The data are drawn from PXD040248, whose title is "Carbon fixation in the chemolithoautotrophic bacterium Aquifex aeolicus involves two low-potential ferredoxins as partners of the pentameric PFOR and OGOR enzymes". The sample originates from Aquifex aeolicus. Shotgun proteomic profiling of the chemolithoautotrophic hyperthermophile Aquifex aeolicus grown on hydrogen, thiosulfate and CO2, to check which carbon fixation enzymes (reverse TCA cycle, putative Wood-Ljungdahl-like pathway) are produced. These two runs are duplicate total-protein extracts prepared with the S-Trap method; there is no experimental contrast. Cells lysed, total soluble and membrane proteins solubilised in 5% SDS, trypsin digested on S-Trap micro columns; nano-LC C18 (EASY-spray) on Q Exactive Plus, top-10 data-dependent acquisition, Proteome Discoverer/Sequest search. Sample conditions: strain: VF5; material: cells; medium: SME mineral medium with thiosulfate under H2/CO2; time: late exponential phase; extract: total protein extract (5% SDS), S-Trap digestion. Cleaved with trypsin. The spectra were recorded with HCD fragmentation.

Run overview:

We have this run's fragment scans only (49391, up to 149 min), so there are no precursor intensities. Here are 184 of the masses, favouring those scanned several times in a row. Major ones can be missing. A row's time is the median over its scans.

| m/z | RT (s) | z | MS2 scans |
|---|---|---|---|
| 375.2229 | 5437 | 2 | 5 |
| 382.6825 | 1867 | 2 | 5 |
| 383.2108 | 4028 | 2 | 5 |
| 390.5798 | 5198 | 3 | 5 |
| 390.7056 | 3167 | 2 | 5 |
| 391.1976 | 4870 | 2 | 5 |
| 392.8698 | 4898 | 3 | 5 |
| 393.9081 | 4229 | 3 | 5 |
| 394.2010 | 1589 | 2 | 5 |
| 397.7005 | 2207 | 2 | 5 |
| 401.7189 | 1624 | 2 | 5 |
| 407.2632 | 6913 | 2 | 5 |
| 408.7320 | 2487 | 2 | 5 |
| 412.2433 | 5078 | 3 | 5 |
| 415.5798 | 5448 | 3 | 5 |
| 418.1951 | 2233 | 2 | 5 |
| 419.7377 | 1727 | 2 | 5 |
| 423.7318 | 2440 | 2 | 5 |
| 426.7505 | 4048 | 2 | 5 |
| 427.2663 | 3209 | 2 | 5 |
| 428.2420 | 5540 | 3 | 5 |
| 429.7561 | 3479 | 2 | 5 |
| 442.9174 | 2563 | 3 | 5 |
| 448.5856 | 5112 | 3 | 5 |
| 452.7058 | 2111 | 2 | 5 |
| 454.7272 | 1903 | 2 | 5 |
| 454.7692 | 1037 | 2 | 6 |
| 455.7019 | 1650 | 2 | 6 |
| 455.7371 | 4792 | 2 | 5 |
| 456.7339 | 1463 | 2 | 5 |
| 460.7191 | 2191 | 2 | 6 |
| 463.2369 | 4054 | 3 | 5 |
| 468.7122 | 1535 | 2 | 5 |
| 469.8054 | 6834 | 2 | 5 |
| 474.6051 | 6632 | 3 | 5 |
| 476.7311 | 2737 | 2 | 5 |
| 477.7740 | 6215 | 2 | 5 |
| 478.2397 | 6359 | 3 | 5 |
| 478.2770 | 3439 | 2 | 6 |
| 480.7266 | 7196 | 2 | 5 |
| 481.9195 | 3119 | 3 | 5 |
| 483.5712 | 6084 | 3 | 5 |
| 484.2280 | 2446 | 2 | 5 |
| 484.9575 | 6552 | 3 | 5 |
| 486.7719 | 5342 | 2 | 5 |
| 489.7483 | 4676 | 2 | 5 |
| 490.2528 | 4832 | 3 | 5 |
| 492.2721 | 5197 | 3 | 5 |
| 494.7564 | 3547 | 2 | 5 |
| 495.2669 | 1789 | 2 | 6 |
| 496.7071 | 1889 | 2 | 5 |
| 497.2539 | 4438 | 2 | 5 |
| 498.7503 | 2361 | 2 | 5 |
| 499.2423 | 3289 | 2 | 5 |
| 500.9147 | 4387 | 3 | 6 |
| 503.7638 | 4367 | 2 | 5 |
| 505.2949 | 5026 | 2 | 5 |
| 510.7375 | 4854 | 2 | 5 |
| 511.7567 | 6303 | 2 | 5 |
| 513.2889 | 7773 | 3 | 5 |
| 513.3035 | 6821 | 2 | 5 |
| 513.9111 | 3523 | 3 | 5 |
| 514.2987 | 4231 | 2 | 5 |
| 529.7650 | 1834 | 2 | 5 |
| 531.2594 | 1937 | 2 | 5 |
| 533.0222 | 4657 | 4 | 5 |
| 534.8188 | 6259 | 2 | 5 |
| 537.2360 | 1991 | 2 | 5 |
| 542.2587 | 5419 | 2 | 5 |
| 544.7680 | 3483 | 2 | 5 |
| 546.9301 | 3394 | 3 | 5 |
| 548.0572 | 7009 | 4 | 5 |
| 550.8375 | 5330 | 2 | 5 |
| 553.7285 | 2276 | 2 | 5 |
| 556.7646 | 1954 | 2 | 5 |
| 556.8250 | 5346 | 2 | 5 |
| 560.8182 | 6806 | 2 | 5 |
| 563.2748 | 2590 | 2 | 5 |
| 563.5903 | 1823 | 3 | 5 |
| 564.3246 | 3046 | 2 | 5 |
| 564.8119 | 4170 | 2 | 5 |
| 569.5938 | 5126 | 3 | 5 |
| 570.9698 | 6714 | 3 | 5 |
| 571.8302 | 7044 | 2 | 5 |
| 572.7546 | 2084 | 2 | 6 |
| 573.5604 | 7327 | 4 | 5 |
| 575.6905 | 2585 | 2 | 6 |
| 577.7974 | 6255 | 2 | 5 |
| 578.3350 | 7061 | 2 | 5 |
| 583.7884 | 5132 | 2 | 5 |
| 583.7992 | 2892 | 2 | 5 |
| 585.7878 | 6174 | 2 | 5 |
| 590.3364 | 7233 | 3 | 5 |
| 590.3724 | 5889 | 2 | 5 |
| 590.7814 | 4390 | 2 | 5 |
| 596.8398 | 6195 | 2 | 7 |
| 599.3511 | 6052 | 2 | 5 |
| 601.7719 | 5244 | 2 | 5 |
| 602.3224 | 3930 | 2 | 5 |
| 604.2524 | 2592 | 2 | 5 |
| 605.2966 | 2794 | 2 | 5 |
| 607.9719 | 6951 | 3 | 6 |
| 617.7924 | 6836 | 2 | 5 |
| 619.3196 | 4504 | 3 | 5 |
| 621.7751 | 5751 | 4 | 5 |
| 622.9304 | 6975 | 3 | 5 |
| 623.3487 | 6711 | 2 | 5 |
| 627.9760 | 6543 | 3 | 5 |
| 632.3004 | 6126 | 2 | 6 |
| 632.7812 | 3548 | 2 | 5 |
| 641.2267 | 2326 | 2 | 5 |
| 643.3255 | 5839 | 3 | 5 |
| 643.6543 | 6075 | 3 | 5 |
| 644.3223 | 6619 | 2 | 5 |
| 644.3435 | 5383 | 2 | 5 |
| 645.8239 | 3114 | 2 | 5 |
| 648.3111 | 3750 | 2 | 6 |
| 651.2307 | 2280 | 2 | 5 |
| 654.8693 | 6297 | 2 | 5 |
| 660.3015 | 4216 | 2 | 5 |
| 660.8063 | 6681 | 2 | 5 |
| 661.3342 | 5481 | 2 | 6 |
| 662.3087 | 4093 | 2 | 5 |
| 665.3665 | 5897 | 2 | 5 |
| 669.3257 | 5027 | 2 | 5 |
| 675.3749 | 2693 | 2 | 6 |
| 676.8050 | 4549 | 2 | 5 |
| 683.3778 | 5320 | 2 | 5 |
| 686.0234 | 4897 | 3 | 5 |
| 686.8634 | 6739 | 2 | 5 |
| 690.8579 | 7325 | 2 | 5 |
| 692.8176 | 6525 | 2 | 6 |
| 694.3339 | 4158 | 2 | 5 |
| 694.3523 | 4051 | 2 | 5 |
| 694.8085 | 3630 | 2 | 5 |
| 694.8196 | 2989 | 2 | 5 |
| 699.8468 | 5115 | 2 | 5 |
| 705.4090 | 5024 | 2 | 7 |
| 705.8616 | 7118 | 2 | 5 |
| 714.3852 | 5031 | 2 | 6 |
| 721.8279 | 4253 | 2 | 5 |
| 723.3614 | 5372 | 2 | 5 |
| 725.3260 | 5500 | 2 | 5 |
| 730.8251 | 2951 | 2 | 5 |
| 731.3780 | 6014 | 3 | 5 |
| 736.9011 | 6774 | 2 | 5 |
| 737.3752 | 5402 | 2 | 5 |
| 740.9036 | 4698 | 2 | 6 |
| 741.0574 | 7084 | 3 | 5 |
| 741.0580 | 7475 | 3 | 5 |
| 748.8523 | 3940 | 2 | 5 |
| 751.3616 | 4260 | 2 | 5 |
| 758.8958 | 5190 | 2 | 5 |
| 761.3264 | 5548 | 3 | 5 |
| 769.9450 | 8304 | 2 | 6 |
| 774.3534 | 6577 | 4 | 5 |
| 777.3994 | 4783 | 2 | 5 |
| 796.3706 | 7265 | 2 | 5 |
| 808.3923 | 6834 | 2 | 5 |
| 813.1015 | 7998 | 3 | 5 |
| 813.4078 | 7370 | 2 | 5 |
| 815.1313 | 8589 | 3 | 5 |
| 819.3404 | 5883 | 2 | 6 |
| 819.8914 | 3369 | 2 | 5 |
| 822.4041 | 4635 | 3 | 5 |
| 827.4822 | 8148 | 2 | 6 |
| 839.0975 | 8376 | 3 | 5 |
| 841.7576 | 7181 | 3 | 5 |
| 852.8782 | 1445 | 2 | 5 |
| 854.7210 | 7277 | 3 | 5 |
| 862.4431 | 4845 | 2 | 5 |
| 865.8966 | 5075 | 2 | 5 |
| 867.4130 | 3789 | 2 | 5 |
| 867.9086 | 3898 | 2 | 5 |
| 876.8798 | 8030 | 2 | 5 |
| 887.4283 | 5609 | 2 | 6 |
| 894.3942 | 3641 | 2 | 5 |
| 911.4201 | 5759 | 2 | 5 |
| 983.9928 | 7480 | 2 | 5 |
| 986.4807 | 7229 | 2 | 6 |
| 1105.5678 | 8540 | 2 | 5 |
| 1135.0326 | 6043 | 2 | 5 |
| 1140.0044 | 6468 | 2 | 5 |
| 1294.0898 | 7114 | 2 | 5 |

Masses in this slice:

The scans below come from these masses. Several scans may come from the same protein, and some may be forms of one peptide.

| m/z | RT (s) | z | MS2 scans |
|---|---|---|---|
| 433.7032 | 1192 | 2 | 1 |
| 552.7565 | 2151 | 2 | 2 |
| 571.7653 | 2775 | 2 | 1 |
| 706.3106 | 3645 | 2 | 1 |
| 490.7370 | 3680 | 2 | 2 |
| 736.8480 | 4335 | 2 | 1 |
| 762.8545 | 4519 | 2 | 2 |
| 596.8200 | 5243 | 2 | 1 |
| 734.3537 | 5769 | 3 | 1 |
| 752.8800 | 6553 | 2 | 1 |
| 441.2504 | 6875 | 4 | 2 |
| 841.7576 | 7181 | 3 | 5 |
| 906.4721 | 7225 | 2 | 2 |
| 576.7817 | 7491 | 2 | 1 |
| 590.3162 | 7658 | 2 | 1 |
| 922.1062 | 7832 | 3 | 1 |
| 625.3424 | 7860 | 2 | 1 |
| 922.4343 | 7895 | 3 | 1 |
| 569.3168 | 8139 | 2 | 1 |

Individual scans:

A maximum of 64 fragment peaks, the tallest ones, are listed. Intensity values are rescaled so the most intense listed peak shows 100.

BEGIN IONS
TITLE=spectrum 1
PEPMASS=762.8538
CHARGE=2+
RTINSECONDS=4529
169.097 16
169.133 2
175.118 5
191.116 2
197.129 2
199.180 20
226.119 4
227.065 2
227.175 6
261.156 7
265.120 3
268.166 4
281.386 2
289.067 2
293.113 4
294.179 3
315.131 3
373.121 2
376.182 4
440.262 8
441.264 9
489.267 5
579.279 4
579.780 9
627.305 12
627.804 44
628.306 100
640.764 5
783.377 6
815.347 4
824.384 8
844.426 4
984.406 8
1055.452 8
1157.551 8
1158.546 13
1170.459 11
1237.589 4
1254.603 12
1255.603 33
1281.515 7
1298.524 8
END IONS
Match: IIQDAC(+57.02)GYDIDNK - near certain
From: Flagellar biosynthesis protein FlhF (flhF, O67266)
Ions assigned: 261.16 y2, 376.18 y3, 489.27 y4, 824.38 y7, 984.41 y8, 1055.45 y9, 1170.46 y10, 1298.52 y11, 227.18 b2, 1281.52 y11-17, 640.76 y11-18^2+, 199.18 a2, 315.13 int(QDA)

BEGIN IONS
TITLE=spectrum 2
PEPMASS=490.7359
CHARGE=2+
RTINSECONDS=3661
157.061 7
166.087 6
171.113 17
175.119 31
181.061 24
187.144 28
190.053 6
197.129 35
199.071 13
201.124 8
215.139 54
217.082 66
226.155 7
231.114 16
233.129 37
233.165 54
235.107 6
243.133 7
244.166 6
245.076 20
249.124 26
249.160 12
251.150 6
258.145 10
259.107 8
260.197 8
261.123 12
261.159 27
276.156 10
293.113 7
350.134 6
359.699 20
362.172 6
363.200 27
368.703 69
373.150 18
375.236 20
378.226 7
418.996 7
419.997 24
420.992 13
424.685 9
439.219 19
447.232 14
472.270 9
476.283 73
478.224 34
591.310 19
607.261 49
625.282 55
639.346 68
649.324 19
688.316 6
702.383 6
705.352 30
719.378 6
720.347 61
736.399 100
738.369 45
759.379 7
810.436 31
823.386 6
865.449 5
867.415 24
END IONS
Match: DEPYTSLR - near certain
From: Flagellar biosynthesis protein FlhF (flhF, O67266)
Ions assigned: 175.12 y1, 375.24 y3, 476.28 y4, 639.35 y5, 736.40 y6, 368.70 y6^2+, 865.45 y7, 245.08 b2, 719.38 y6-17, 359.70 y6-18^2+, 217.08 a2, 362.17 int(PYT)

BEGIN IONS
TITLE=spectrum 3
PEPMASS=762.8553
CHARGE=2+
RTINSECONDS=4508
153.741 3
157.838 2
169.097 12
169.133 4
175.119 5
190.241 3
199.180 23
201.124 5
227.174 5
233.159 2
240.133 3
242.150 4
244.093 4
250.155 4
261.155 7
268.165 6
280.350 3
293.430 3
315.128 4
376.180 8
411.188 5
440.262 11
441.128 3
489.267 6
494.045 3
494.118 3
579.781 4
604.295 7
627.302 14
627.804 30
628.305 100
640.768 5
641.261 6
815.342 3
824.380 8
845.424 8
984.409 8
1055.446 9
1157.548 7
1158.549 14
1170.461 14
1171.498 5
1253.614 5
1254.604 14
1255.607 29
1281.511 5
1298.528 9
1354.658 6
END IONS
The same precursor as scan 1 and at about the same time. The peaks in common include scan 1's y2, y3, y4, y7, y8, y9, y10 and y11.
Match: IIQDAC(+57.02)GYDIDNK - near certain
From: Flagellar biosynthesis protein FlhF (flhF, O67266)
Ions assigned: 261.16 y2, 376.18 y3, 489.27 y4, 604.30 y5, 824.38 y7, 984.41 y8, 1055.45 y9, 1170.46 y10, 1298.53 y11, 227.17 b2, 1281.51 y11-17, 640.77 y11-18^2+, 641.26 y11-17^2+, 199.18 a2, 315.13 int(QDA)

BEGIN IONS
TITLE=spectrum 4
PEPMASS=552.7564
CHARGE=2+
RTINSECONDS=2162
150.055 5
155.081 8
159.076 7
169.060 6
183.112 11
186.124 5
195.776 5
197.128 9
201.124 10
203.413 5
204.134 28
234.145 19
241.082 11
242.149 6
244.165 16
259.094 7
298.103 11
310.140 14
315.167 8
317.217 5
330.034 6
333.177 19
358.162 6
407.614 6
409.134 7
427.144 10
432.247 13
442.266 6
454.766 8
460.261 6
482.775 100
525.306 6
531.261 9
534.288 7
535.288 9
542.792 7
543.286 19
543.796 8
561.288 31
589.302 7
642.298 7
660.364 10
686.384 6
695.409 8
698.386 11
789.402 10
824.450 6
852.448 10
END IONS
Match: EGEEVEVEGK - near certain
From: Uncharacterized RNA pseudouridine synthase aq_554 (aq_554, O66829)
Ions assigned: 204.13 y2, 333.18 y3, 432.25 y4, 561.29 y5, 660.36 y6, 789.40 y7, 186.12 y2-18, 315.17 y3-18, 543.29 y5-18, 169.06 b2-18, 298.10 b3-18, 427.14 b4-18, 159.08 a2, 358.16 int(EEV)

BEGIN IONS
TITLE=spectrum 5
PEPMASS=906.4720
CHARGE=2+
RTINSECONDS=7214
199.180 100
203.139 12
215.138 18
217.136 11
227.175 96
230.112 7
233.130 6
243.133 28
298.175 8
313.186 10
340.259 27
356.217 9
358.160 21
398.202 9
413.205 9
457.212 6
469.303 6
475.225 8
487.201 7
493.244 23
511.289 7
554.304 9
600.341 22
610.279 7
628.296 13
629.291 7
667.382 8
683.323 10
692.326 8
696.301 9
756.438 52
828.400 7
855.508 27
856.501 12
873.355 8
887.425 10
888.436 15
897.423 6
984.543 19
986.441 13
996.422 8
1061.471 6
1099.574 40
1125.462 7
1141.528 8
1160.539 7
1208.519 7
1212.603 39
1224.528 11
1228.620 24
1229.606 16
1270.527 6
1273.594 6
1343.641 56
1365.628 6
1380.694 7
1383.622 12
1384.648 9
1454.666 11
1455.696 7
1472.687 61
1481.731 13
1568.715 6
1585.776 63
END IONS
Match: LILEDEDEVRPATQLA - near certain
From: Flagellar biosynthesis protein FlhF (flhF, O67266)
Ions assigned: 203.14 y2, 600.34 y6, 756.44 y7, 855.51 y8, 984.54 y9, 1099.57 y10, 1228.62 y11, 1343.64 y12, 1472.69 y13, 1585.78 y14, 227.18 b2, 340.26 b3, 469.30 b4, 828.40 b7, 1212.60 b10, 1380.69 b12, 1481.73 b13, 313.19 y3-18, 1454.67 y13-18, 199.18 a2, 215.14 int(LE-28), 230.11 int(TQ), 243.13 int(LE), 356.22 int(ILE), 358.16 int(LED), 398.20 int(PATQ), 487.20 int(LEDE), 511.29 int(PATQL)

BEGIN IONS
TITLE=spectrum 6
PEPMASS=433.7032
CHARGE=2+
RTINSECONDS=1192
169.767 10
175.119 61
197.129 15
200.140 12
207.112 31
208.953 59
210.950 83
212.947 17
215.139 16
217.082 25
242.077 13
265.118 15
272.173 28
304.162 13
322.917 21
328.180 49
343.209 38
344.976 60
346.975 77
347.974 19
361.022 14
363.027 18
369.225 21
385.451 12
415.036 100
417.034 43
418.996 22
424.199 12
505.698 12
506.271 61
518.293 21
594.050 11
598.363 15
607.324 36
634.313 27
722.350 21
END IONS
Match: GSDTYAPR - near certain
From: Flagellar biosynthesis protein FlhF (flhF, O67266)
Ions assigned: 175.12 y1, 272.17 y2, 343.21 y3, 506.27 y4, 607.32 y5, 304.16 y5^2+, 722.35 y6, 242.08 b3-18

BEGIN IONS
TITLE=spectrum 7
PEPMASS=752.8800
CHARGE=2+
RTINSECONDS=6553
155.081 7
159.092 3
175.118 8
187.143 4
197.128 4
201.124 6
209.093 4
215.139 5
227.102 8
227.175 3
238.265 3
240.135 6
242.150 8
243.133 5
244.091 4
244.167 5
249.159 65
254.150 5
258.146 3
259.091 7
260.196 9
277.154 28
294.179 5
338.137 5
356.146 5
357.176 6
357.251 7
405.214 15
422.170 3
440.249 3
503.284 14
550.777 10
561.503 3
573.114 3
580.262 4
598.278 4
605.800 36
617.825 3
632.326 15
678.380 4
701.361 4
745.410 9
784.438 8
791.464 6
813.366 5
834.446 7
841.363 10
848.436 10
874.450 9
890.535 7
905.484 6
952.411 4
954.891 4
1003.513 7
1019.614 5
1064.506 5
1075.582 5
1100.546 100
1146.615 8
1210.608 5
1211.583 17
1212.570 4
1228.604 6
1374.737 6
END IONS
Match: YIQPEEIENEIK - near certain
From: HTH cro/C1-type domain-containing protein (aq_1018, O67131)
Ions assigned: 260.20 y2, 503.28 y4, 632.33 y5, 745.41 y6, 874.45 y7, 1100.55 y9, 550.78 y9^2+, 1228.60 y10, 277.15 b2, 405.21 b3, 1210.61 y10-18, 1211.58 y10-17, 605.80 y10-18^2+, 249.16 a2, 209.09 int(PE-18), 215.14 int(EI-28), 227.10 int(PE), 242.15 int(IQ), 243.13 int(EI), 244.09 int(EN), 259.09 int(EE), 338.14 int(PEE-18), 356.15 int(PEE), 357.18 int(IEN)
Likely interfering peptide: KENIQVLFSSPLK/2 at m/z 751.93, with 258.15 b2, 357.25 y3, 678.38 y6, 791.46 y7, 890.54 y8, 1146.62 b10

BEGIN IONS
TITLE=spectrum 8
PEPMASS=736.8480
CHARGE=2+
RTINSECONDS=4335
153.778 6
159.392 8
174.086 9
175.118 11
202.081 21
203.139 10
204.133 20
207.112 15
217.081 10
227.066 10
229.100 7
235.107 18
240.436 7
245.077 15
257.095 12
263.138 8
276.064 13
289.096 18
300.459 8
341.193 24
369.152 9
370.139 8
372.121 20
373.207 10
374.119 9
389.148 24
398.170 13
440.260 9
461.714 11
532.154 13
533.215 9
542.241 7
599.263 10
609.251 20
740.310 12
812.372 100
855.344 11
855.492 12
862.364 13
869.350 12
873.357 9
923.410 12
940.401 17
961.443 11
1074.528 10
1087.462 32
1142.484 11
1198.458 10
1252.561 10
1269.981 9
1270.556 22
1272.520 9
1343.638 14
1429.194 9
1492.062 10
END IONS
Relative to scan 5, the neutral mass is about 339.25 Da lighter. Shared peaks include scan 5's y2, y8 and y12. Moved by the same mass: scan 5's b10 to 873.36 (b7 here), b13 to 1142.48 (b10 here).
Match: EDEDEVRPATQLA - near certain
From: Flagellar biosynthesis protein FlhF (flhF, O67266)
Ions assigned: 203.14 y2, 855.49 y8, 1343.64 y12, 245.08 b2, 374.12 b3, 873.36 b7, 1142.48 b10, 1270.56 b11, 227.07 b2-18, 855.34 b7-18, 1252.56 b11-18, 217.08 a2

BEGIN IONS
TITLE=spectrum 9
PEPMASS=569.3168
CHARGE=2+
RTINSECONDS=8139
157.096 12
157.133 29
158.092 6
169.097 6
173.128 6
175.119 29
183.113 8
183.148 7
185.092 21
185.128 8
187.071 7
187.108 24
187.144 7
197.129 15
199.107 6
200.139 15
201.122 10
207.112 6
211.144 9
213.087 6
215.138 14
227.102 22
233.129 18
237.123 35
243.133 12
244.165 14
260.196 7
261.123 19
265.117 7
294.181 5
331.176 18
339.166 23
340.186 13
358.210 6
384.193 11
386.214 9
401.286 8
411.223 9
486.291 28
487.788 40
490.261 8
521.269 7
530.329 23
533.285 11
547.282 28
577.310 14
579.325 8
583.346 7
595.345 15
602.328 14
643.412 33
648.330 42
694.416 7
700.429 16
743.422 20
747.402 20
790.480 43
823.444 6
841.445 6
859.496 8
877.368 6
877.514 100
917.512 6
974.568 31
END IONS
Match: YPSFLELIR - near certain
From: Uncharacterized RNA pseudouridine synthase aq_554 (aq_554, O66829)
Ions assigned: 175.12 y1, 401.29 y3, 530.33 y4, 643.41 y5, 790.48 y6, 877.51 y7, 974.57 y8, 487.79 y8^2+, 261.12 b2, 158.09 y1-17, 859.50 y7-18, 233.13 a2

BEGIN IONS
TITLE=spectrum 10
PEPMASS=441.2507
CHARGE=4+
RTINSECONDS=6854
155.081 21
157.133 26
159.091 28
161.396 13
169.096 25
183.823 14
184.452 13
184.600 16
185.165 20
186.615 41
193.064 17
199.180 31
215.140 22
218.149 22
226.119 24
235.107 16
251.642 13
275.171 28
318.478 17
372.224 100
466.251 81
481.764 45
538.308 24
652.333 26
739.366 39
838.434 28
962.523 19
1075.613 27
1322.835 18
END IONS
Match: IINIHHSFLPAFPGAK - very likely
From: Formyltetrahydrofolate deformylase (purU, O67681)
Ions assigned: 218.15 y2, 275.17 y3, 372.22 y4, 186.62 y4^2+, 962.52 b8, 481.76 b8^2+, 1075.61 b9, 538.31 b9^2+, 199.18 a2, 155.08 int(PG), 169.10 int(PA), 226.12 int(PGA), 235.11 int(SF)

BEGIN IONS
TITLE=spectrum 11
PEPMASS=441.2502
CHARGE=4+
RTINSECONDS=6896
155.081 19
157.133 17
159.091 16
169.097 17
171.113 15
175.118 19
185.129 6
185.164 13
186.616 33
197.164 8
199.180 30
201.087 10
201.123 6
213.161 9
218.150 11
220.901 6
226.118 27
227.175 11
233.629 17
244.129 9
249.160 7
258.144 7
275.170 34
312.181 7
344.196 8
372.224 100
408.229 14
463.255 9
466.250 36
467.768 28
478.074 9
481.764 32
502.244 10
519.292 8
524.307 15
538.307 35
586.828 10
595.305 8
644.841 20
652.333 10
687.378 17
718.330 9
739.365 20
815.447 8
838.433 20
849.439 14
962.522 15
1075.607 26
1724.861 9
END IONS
Same precursor as scan 10. Recurring here: that scan's b8, b8^2+, b9, b9^2+, y2, y3, y4 and y4^2+.
Match: IINIHHSFLPAFPGAK - near certain
From: Formyltetrahydrofolate deformylase (purU, O67681)
Ions assigned: 218.15 y2, 275.17 y3, 372.22 y4, 186.62 y4^2+, 519.29 y5, 687.38 y7, 344.20 y7^2+, 227.18 b2, 815.45 b7, 408.23 b7^2+, 962.52 b8, 481.76 b8^2+, 1075.61 b9, 538.31 b9^2+, 586.83 b10^2+, 201.12 y2-17, 258.14 y3-17, 199.18 a2, 155.08 int(PG), 169.10 int(PA), 226.12 int(PGA)

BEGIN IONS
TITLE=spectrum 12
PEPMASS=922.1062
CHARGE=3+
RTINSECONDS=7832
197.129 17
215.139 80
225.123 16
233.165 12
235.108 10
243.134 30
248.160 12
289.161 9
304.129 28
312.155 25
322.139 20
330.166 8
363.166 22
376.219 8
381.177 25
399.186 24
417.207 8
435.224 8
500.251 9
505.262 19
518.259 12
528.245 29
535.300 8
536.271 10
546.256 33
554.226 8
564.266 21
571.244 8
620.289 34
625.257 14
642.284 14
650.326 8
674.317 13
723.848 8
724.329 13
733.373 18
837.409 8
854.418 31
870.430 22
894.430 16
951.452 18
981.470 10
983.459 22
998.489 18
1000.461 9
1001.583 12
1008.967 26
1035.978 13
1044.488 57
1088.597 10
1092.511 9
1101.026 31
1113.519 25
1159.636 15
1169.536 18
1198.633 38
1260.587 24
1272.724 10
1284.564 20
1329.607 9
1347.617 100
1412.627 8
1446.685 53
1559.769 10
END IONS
Match: EISSFIADNGGNIVSFDQHIDEQTK - near certain
From: Formyltetrahydrofolate deformylase (purU, O67681)
Ions assigned: 248.16 y2, 376.22 y3, 505.26 y4, 620.29 y5, 733.37 y6, 870.43 y7, 998.49 y8, 1113.52 y9, 1260.59 y10, 1347.62 y11, 674.32 y11^2+, 1446.69 y12, 723.85 y12^2+, 1559.77 y13, 837.41 y14^2+, 894.43 y16^2+, 951.45 y17^2+, 1008.97 y18^2+, 1044.49 y19^2+, 1101.03 y20^2+, 243.13 b2, 330.17 b3, 564.27 b5, 981.47 y8-17, 1329.61 y11-18, 1000.46 y18-17^2+, 1035.98 y19-17^2+, 1092.51 y20-17^2+, 225.12 b2-18, 312.16 b3-18, 399.19 b4-18, 546.26 b5-18, 215.14 a2, 536.27 a5, 235.11 int(SF), 304.13 int(SSF-18), 322.14 int(SSF), 435.22 int(ISSF)

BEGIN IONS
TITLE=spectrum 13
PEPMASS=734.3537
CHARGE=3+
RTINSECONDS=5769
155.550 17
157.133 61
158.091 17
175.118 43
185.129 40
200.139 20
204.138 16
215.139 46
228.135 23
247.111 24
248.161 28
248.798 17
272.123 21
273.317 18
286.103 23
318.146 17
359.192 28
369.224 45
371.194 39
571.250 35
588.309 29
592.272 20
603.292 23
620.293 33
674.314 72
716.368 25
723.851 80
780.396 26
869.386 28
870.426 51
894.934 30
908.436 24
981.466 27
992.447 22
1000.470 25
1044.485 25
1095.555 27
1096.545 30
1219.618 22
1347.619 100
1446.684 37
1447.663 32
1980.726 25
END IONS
Relative to scan 12, this peptide measures about 563.26 Da lighter. Recurring here: that scan's y2, y5, y7, y11, y11^2+, y12, y12^2+ and y19^2+.
Match: IADNGGNIVSFDQHIDEQTK - very likely
From: Formyltetrahydrofolate deformylase (purU, O67681)
Ions assigned: 248.16 y2, 620.29 y5, 870.43 y7, 1347.62 y11, 674.31 y11^2+, 1446.68 y12, 723.85 y12^2+, 780.40 y13^2+, 1044.49 y19^2+, 185.13 b2, 359.19 y3-17, 981.47 y8-17, 157.13 a2, 200.14 int(NI-28), 228.14 int(NI)

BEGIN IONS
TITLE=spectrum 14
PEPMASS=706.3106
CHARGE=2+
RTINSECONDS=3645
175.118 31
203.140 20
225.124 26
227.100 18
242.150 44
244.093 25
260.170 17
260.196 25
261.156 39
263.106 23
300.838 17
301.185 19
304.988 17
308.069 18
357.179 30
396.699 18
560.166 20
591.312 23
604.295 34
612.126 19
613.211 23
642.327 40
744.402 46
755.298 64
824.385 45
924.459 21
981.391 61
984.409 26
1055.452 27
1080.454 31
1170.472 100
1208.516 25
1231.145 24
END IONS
Compared with scan 1, the neutral mass is about 113.09 Da lighter. Shared peaks include scan 1's y2, y7, y8, y9 and y10.
Match: IQDAC(+57.02)GYDIDNK - near certain
From: Flagellar biosynthesis protein FlhF (flhF, O67266)
Ions assigned: 261.16 y2, 604.30 y5, 824.39 y7, 984.41 y8, 1055.45 y9, 1170.47 y10, 242.15 b2, 357.18 b3, 225.12 b2-17

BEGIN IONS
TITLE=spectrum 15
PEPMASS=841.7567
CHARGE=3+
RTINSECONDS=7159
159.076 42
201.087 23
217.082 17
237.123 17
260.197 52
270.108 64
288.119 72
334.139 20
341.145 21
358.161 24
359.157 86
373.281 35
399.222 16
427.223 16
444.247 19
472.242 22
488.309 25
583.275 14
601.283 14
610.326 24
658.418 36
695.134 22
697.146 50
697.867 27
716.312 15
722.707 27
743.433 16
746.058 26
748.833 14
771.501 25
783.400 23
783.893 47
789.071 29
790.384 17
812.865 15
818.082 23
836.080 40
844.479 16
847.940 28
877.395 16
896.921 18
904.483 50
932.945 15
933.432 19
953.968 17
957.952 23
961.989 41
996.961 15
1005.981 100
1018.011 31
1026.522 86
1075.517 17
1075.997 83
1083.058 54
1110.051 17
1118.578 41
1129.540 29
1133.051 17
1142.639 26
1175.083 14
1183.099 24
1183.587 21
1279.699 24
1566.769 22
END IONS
Match: not identified

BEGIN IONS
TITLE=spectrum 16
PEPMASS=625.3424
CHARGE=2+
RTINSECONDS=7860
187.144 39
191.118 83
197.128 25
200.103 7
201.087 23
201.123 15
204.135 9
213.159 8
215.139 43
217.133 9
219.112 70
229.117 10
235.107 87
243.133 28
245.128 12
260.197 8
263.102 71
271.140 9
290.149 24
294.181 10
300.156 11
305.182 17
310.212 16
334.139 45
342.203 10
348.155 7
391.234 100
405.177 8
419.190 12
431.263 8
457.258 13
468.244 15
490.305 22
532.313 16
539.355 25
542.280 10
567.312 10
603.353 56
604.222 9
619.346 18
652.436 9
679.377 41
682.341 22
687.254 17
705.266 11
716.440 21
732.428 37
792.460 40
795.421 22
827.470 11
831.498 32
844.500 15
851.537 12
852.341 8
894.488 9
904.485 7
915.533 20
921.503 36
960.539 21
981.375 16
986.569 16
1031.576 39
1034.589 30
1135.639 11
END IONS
Match: AFAEVLEVPFK - near certain
From: Flagellar biosynthesis protein FlhF (flhF, O67266)
Ions assigned: 294.18 y2, 391.23 y3, 490.31 y4, 619.35 y5, 732.43 y6, 831.50 y7, 960.54 y8, 1031.58 y9, 219.11 b2, 290.15 b3, 419.19 b4, 191.12 a2, 300.16 int(AEV), 342.20 int(EVL), 348.16 int(FAE)
Likely interfering peptide: M(+15.99)HDGFTFEVLDVYTGK/3 at m/z 625.63, with 204.14 y2, 305.18 y3, 468.24 y4, 567.31 y5, 604.22 b5, 682.34 y6, 705.27 b6, 795.42 y7, 894.49 y8, 981.38 b8

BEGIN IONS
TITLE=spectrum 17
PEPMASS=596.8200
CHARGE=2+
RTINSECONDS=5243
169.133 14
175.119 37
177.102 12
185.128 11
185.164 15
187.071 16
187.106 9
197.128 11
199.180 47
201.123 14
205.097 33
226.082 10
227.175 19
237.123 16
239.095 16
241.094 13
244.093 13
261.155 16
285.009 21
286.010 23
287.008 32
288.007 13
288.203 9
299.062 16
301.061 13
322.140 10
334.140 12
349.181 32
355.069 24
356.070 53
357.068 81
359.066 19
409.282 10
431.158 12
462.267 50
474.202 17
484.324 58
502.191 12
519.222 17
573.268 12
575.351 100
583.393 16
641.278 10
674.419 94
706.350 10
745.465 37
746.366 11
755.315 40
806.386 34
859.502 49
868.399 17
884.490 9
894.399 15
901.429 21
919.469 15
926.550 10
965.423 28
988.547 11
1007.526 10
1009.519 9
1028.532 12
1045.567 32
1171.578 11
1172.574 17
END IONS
Match: FGENAVILSSR - near certain
From: Flagellar biosynthesis protein FlhF (flhF, O67266)
Ions assigned: 175.12 y1, 349.18 y3, 462.27 y4, 575.35 y5, 674.42 y6, 745.47 y7, 859.50 y8, 988.55 y9, 1045.57 y10, 205.10 b2, 334.14 b3, 519.22 b5, 1028.53 y10-17, 431.16 b4-17, 502.19 b5-17, 177.10 a2

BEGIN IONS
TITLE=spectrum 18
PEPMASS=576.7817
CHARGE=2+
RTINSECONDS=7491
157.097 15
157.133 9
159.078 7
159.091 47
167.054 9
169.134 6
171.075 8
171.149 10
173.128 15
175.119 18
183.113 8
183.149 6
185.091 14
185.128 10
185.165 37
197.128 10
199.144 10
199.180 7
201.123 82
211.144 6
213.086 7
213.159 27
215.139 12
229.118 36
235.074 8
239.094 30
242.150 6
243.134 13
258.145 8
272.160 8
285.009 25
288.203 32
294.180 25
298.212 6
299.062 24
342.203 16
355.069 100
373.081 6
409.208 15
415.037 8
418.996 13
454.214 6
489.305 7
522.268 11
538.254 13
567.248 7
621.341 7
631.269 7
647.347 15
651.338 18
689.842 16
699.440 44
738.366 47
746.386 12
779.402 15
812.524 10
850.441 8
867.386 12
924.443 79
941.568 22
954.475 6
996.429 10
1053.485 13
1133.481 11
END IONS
Match: VEWSLEDFK - near certain
From: Formyltetrahydrofolate deformylase (purU, O67681)
Ions assigned: 294.18 y2, 409.21 y3, 538.25 y4, 651.34 y5, 738.37 y6, 924.44 y7, 1053.49 y8, 229.12 b2, 454.21 y7-17^2+, 201.12 a2, 159.09 immonium W

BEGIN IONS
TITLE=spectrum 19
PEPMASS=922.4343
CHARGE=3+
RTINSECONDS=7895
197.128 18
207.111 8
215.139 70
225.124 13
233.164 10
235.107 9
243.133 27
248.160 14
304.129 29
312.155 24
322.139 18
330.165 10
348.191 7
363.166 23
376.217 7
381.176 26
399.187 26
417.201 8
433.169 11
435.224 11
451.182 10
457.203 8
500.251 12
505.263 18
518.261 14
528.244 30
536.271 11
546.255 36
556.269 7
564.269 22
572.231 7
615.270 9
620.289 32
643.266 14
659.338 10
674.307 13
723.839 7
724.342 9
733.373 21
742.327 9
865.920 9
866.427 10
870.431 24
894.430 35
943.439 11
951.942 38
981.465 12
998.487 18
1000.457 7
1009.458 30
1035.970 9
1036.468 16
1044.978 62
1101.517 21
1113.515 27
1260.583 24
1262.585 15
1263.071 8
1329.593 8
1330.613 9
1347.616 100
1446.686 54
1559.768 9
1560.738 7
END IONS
Compared with scan 12, the neutral mass is about 0.98 Da heavier. The peaks in common include scan 12's y9, y10, y11, y11^2+, y12, y12^2+, y13 and y16^2+. Moved by the same mass, divided by the ion's charge: scan 12's y17^2+ to 951.94, y18^2+ to 1009.46, y19^2+ to 1044.98, y20^2+ to 1101.52.
Match: EISSFIADN(+0.98)GGNIVSFDQHIDEQTK - near certain
From: Formyltetrahydrofolate deformylase (purU, O67681)
Ions assigned: 248.16 y2, 376.22 y3, 505.26 y4, 620.29 y5, 733.37 y6, 870.43 y7, 998.49 y8, 1113.52 y9, 1260.58 y10, 1347.62 y11, 674.31 y11^2+, 1446.69 y12, 723.84 y12^2+, 1559.77 y13, 865.92 y15^2+, 894.43 y16^2+, 951.94 y17^2+, 1009.46 y18^2+, 1044.98 y19^2+, 1101.52 y20^2+, 243.13 b2, 330.17 b3, 417.20 b4, 564.27 b5, 981.47 y8-17, 1329.59 y11-18, 943.44 y17-17^2+, 1000.46 y18-18^2+, 1035.97 y19-18^2+, 1036.47 y19-17^2+, 225.12 b2-18, 312.16 b3-18, 399.19 b4-18, 546.26 b5-18, 659.34 b6-18, 215.14 a2, 536.27 a5, 207.11 int(SF-28), 235.11 int(SF), 304.13 int(SSF-18), 322.14 int(SSF), 348.19 int(SFI), 435.22 int(ISSF), 724.34 y12^2+ isotope, 866.43 y15^2+ isotope

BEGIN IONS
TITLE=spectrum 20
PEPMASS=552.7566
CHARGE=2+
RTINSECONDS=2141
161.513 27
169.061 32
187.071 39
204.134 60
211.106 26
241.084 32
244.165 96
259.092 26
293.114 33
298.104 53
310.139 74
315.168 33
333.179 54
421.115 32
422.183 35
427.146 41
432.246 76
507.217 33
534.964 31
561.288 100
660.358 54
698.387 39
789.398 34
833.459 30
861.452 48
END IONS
The same precursor as scan 4 and at about the same time. The peaks in common include scan 4's y2, y3, y4, y5, y6 and y7.
Match: EGEEVEVEGK - near certain
From: Uncharacterized RNA pseudouridine synthase aq_554 (aq_554, O66829)
Ions assigned: 204.13 y2, 333.18 y3, 432.25 y4, 561.29 y5, 660.36 y6, 789.40 y7, 187.07 b2, 315.17 y3-18, 169.06 b2-18, 298.10 b3-18, 427.15 b4-18, 241.08 int(EE-18), 259.09 int(EE)

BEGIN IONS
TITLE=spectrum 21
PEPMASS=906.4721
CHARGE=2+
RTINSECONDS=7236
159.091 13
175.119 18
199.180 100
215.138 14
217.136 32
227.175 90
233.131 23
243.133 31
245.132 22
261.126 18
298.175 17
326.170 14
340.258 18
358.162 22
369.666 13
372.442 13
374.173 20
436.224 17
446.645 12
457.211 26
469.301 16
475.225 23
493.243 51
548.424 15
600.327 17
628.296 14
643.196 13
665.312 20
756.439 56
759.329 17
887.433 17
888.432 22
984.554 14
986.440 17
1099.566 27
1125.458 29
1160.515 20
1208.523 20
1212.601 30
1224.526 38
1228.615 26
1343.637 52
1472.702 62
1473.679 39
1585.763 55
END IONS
The same precursor as scan 5 and at about the same time. Shared peaks include scan 5's y6, y7, y9, y10, y11, y12, y13 and y14.
Match: LILEDEDEVRPATQLA - near certain
From: Flagellar biosynthesis protein FlhF (flhF, O67266)
Ions assigned: 600.33 y6, 756.44 y7, 984.55 y9, 1099.57 y10, 1228.62 y11, 1343.64 y12, 1472.70 y13, 1585.76 y14, 227.18 b2, 340.26 b3, 469.30 b4, 1212.60 b10, 199.18 a2, 215.14 int(LE-28), 243.13 int(LE), 358.16 int(LED)
Likely interfering peptide: MIETIVETDDELM(+15.99)EK/2 at m/z 906.42, with 245.13 b2, 374.17 b3, 665.31 y5, 1125.46 y9, 1224.53 y10

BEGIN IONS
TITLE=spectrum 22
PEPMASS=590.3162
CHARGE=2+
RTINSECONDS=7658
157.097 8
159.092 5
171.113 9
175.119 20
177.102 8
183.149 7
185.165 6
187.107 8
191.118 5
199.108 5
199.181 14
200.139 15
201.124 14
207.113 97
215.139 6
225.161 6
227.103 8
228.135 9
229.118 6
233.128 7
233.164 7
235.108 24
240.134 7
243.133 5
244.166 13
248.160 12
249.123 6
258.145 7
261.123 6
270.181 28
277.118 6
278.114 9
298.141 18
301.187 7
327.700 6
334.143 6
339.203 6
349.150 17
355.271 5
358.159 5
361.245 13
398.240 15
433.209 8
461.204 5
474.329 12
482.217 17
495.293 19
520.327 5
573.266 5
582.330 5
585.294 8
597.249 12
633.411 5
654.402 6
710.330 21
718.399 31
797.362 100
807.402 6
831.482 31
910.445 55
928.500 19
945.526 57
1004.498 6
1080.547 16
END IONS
Match: VGIISLDC(+57.02)FR - very likely
From: Flagellar biosynthesis protein FlhF (flhF, O67266)
Ions assigned: 175.12 y1, 482.22 y3, 597.25 y4, 710.33 y5, 797.36 y6, 910.45 y7, 1080.55 y9, 157.10 b2, 270.18 b3

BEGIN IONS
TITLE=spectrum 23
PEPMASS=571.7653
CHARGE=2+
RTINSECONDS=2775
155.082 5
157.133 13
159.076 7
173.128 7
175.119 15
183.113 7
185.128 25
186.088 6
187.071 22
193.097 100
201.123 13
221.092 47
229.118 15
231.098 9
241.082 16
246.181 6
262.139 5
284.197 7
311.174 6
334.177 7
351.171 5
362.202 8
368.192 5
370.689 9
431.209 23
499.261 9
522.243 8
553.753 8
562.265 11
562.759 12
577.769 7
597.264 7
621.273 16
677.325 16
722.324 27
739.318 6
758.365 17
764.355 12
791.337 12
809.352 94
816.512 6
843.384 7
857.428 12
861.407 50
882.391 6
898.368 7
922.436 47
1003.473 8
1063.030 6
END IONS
Match: GYLSTTEEDK - near certain
From: Uncharacterized RNA pseudouridine synthase aq_554 (aq_554, O66829)
Ions assigned: 262.14 y2, 621.27 y5, 722.32 y6, 809.35 y7, 922.44 y8, 221.09 b2, 334.18 b3, 791.34 y7-18, 193.10 a2, 562.76 prec-18^2+, 173.13 int(LS-28), 183.11 int(LS-18), 201.12 int(LS), 231.10 int(TE)
Likely interfering peptide: GEVEEEGEVC(+57.02)VHSQK/3 at m/z 572.59, with 187.07 b2, 362.20 y3, 499.26 y4, 758.37 y6, 857.43 y7

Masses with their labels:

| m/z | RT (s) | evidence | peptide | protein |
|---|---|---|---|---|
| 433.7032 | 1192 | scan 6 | GSDTYAPR | flhF |
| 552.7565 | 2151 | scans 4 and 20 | EGEEVEVEGK | aq_554 |
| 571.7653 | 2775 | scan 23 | GYLSTTEEDK | aq_554 |
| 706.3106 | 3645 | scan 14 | IQDAC(+57.02)GYDIDNK | flhF |
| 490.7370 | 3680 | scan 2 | DEPYTSLR | flhF |
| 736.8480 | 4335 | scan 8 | EDEDEVRPATQLA | flhF |
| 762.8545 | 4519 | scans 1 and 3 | IIQDAC(+57.02)GYDIDNK | flhF |
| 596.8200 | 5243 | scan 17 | FGENAVILSSR | flhF |
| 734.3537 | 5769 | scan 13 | IADNGGNIVSFDQHIDEQTK | purU |
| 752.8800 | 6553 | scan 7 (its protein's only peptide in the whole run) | YIQPEEIENEIK | HTH cro/C1-type domain-containing protein (O67131) (rests on one peptide) |
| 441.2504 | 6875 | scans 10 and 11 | IINIHHSFLPAFPGAK | purU |
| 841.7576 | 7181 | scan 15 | no label | - |
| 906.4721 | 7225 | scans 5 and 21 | LILEDEDEVRPATQLA | flhF |
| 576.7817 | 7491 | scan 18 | VEWSLEDFK | purU |
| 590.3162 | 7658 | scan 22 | VGIISLDC(+57.02)FR | flhF |
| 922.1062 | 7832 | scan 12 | EISSFIADNGGNIVSFDQHIDEQTK | purU |
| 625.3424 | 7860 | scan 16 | AFAEVLEVPFK | flhF |
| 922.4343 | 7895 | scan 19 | EISSFIADN(+0.98)GGNIVSFDQHIDEQTK | purU |
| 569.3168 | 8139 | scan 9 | YPSFLELIR | aq_554 |

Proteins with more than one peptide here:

- Scans 1, 2, 3, 5, 6, 8, 14, 16, 17, 21 and 22: 9 peptides of Flagellar biosynthesis protein FlhF (flhF, O67266). These scans cover residues 22-32, 101-108, 129-141, 147-154, 203-212, 221-231 and 358-373 of its 373 residues.
- Scans 4, 9, 20 and 23: 3 peptides of Uncharacterized RNA pseudouridine synthase aq_554 (aq_554, O66829). These scans cover residues 43-52, 69-78 and 80-88 of its 238 residues.
- Scans 10, 11, 12, 13, 18 and 19: 4 peptides of Formyltetrahydrofolate deformylase (purU, O67681). These scans cover residues 19-43, 49-57 and 187-202 of its 283 residues.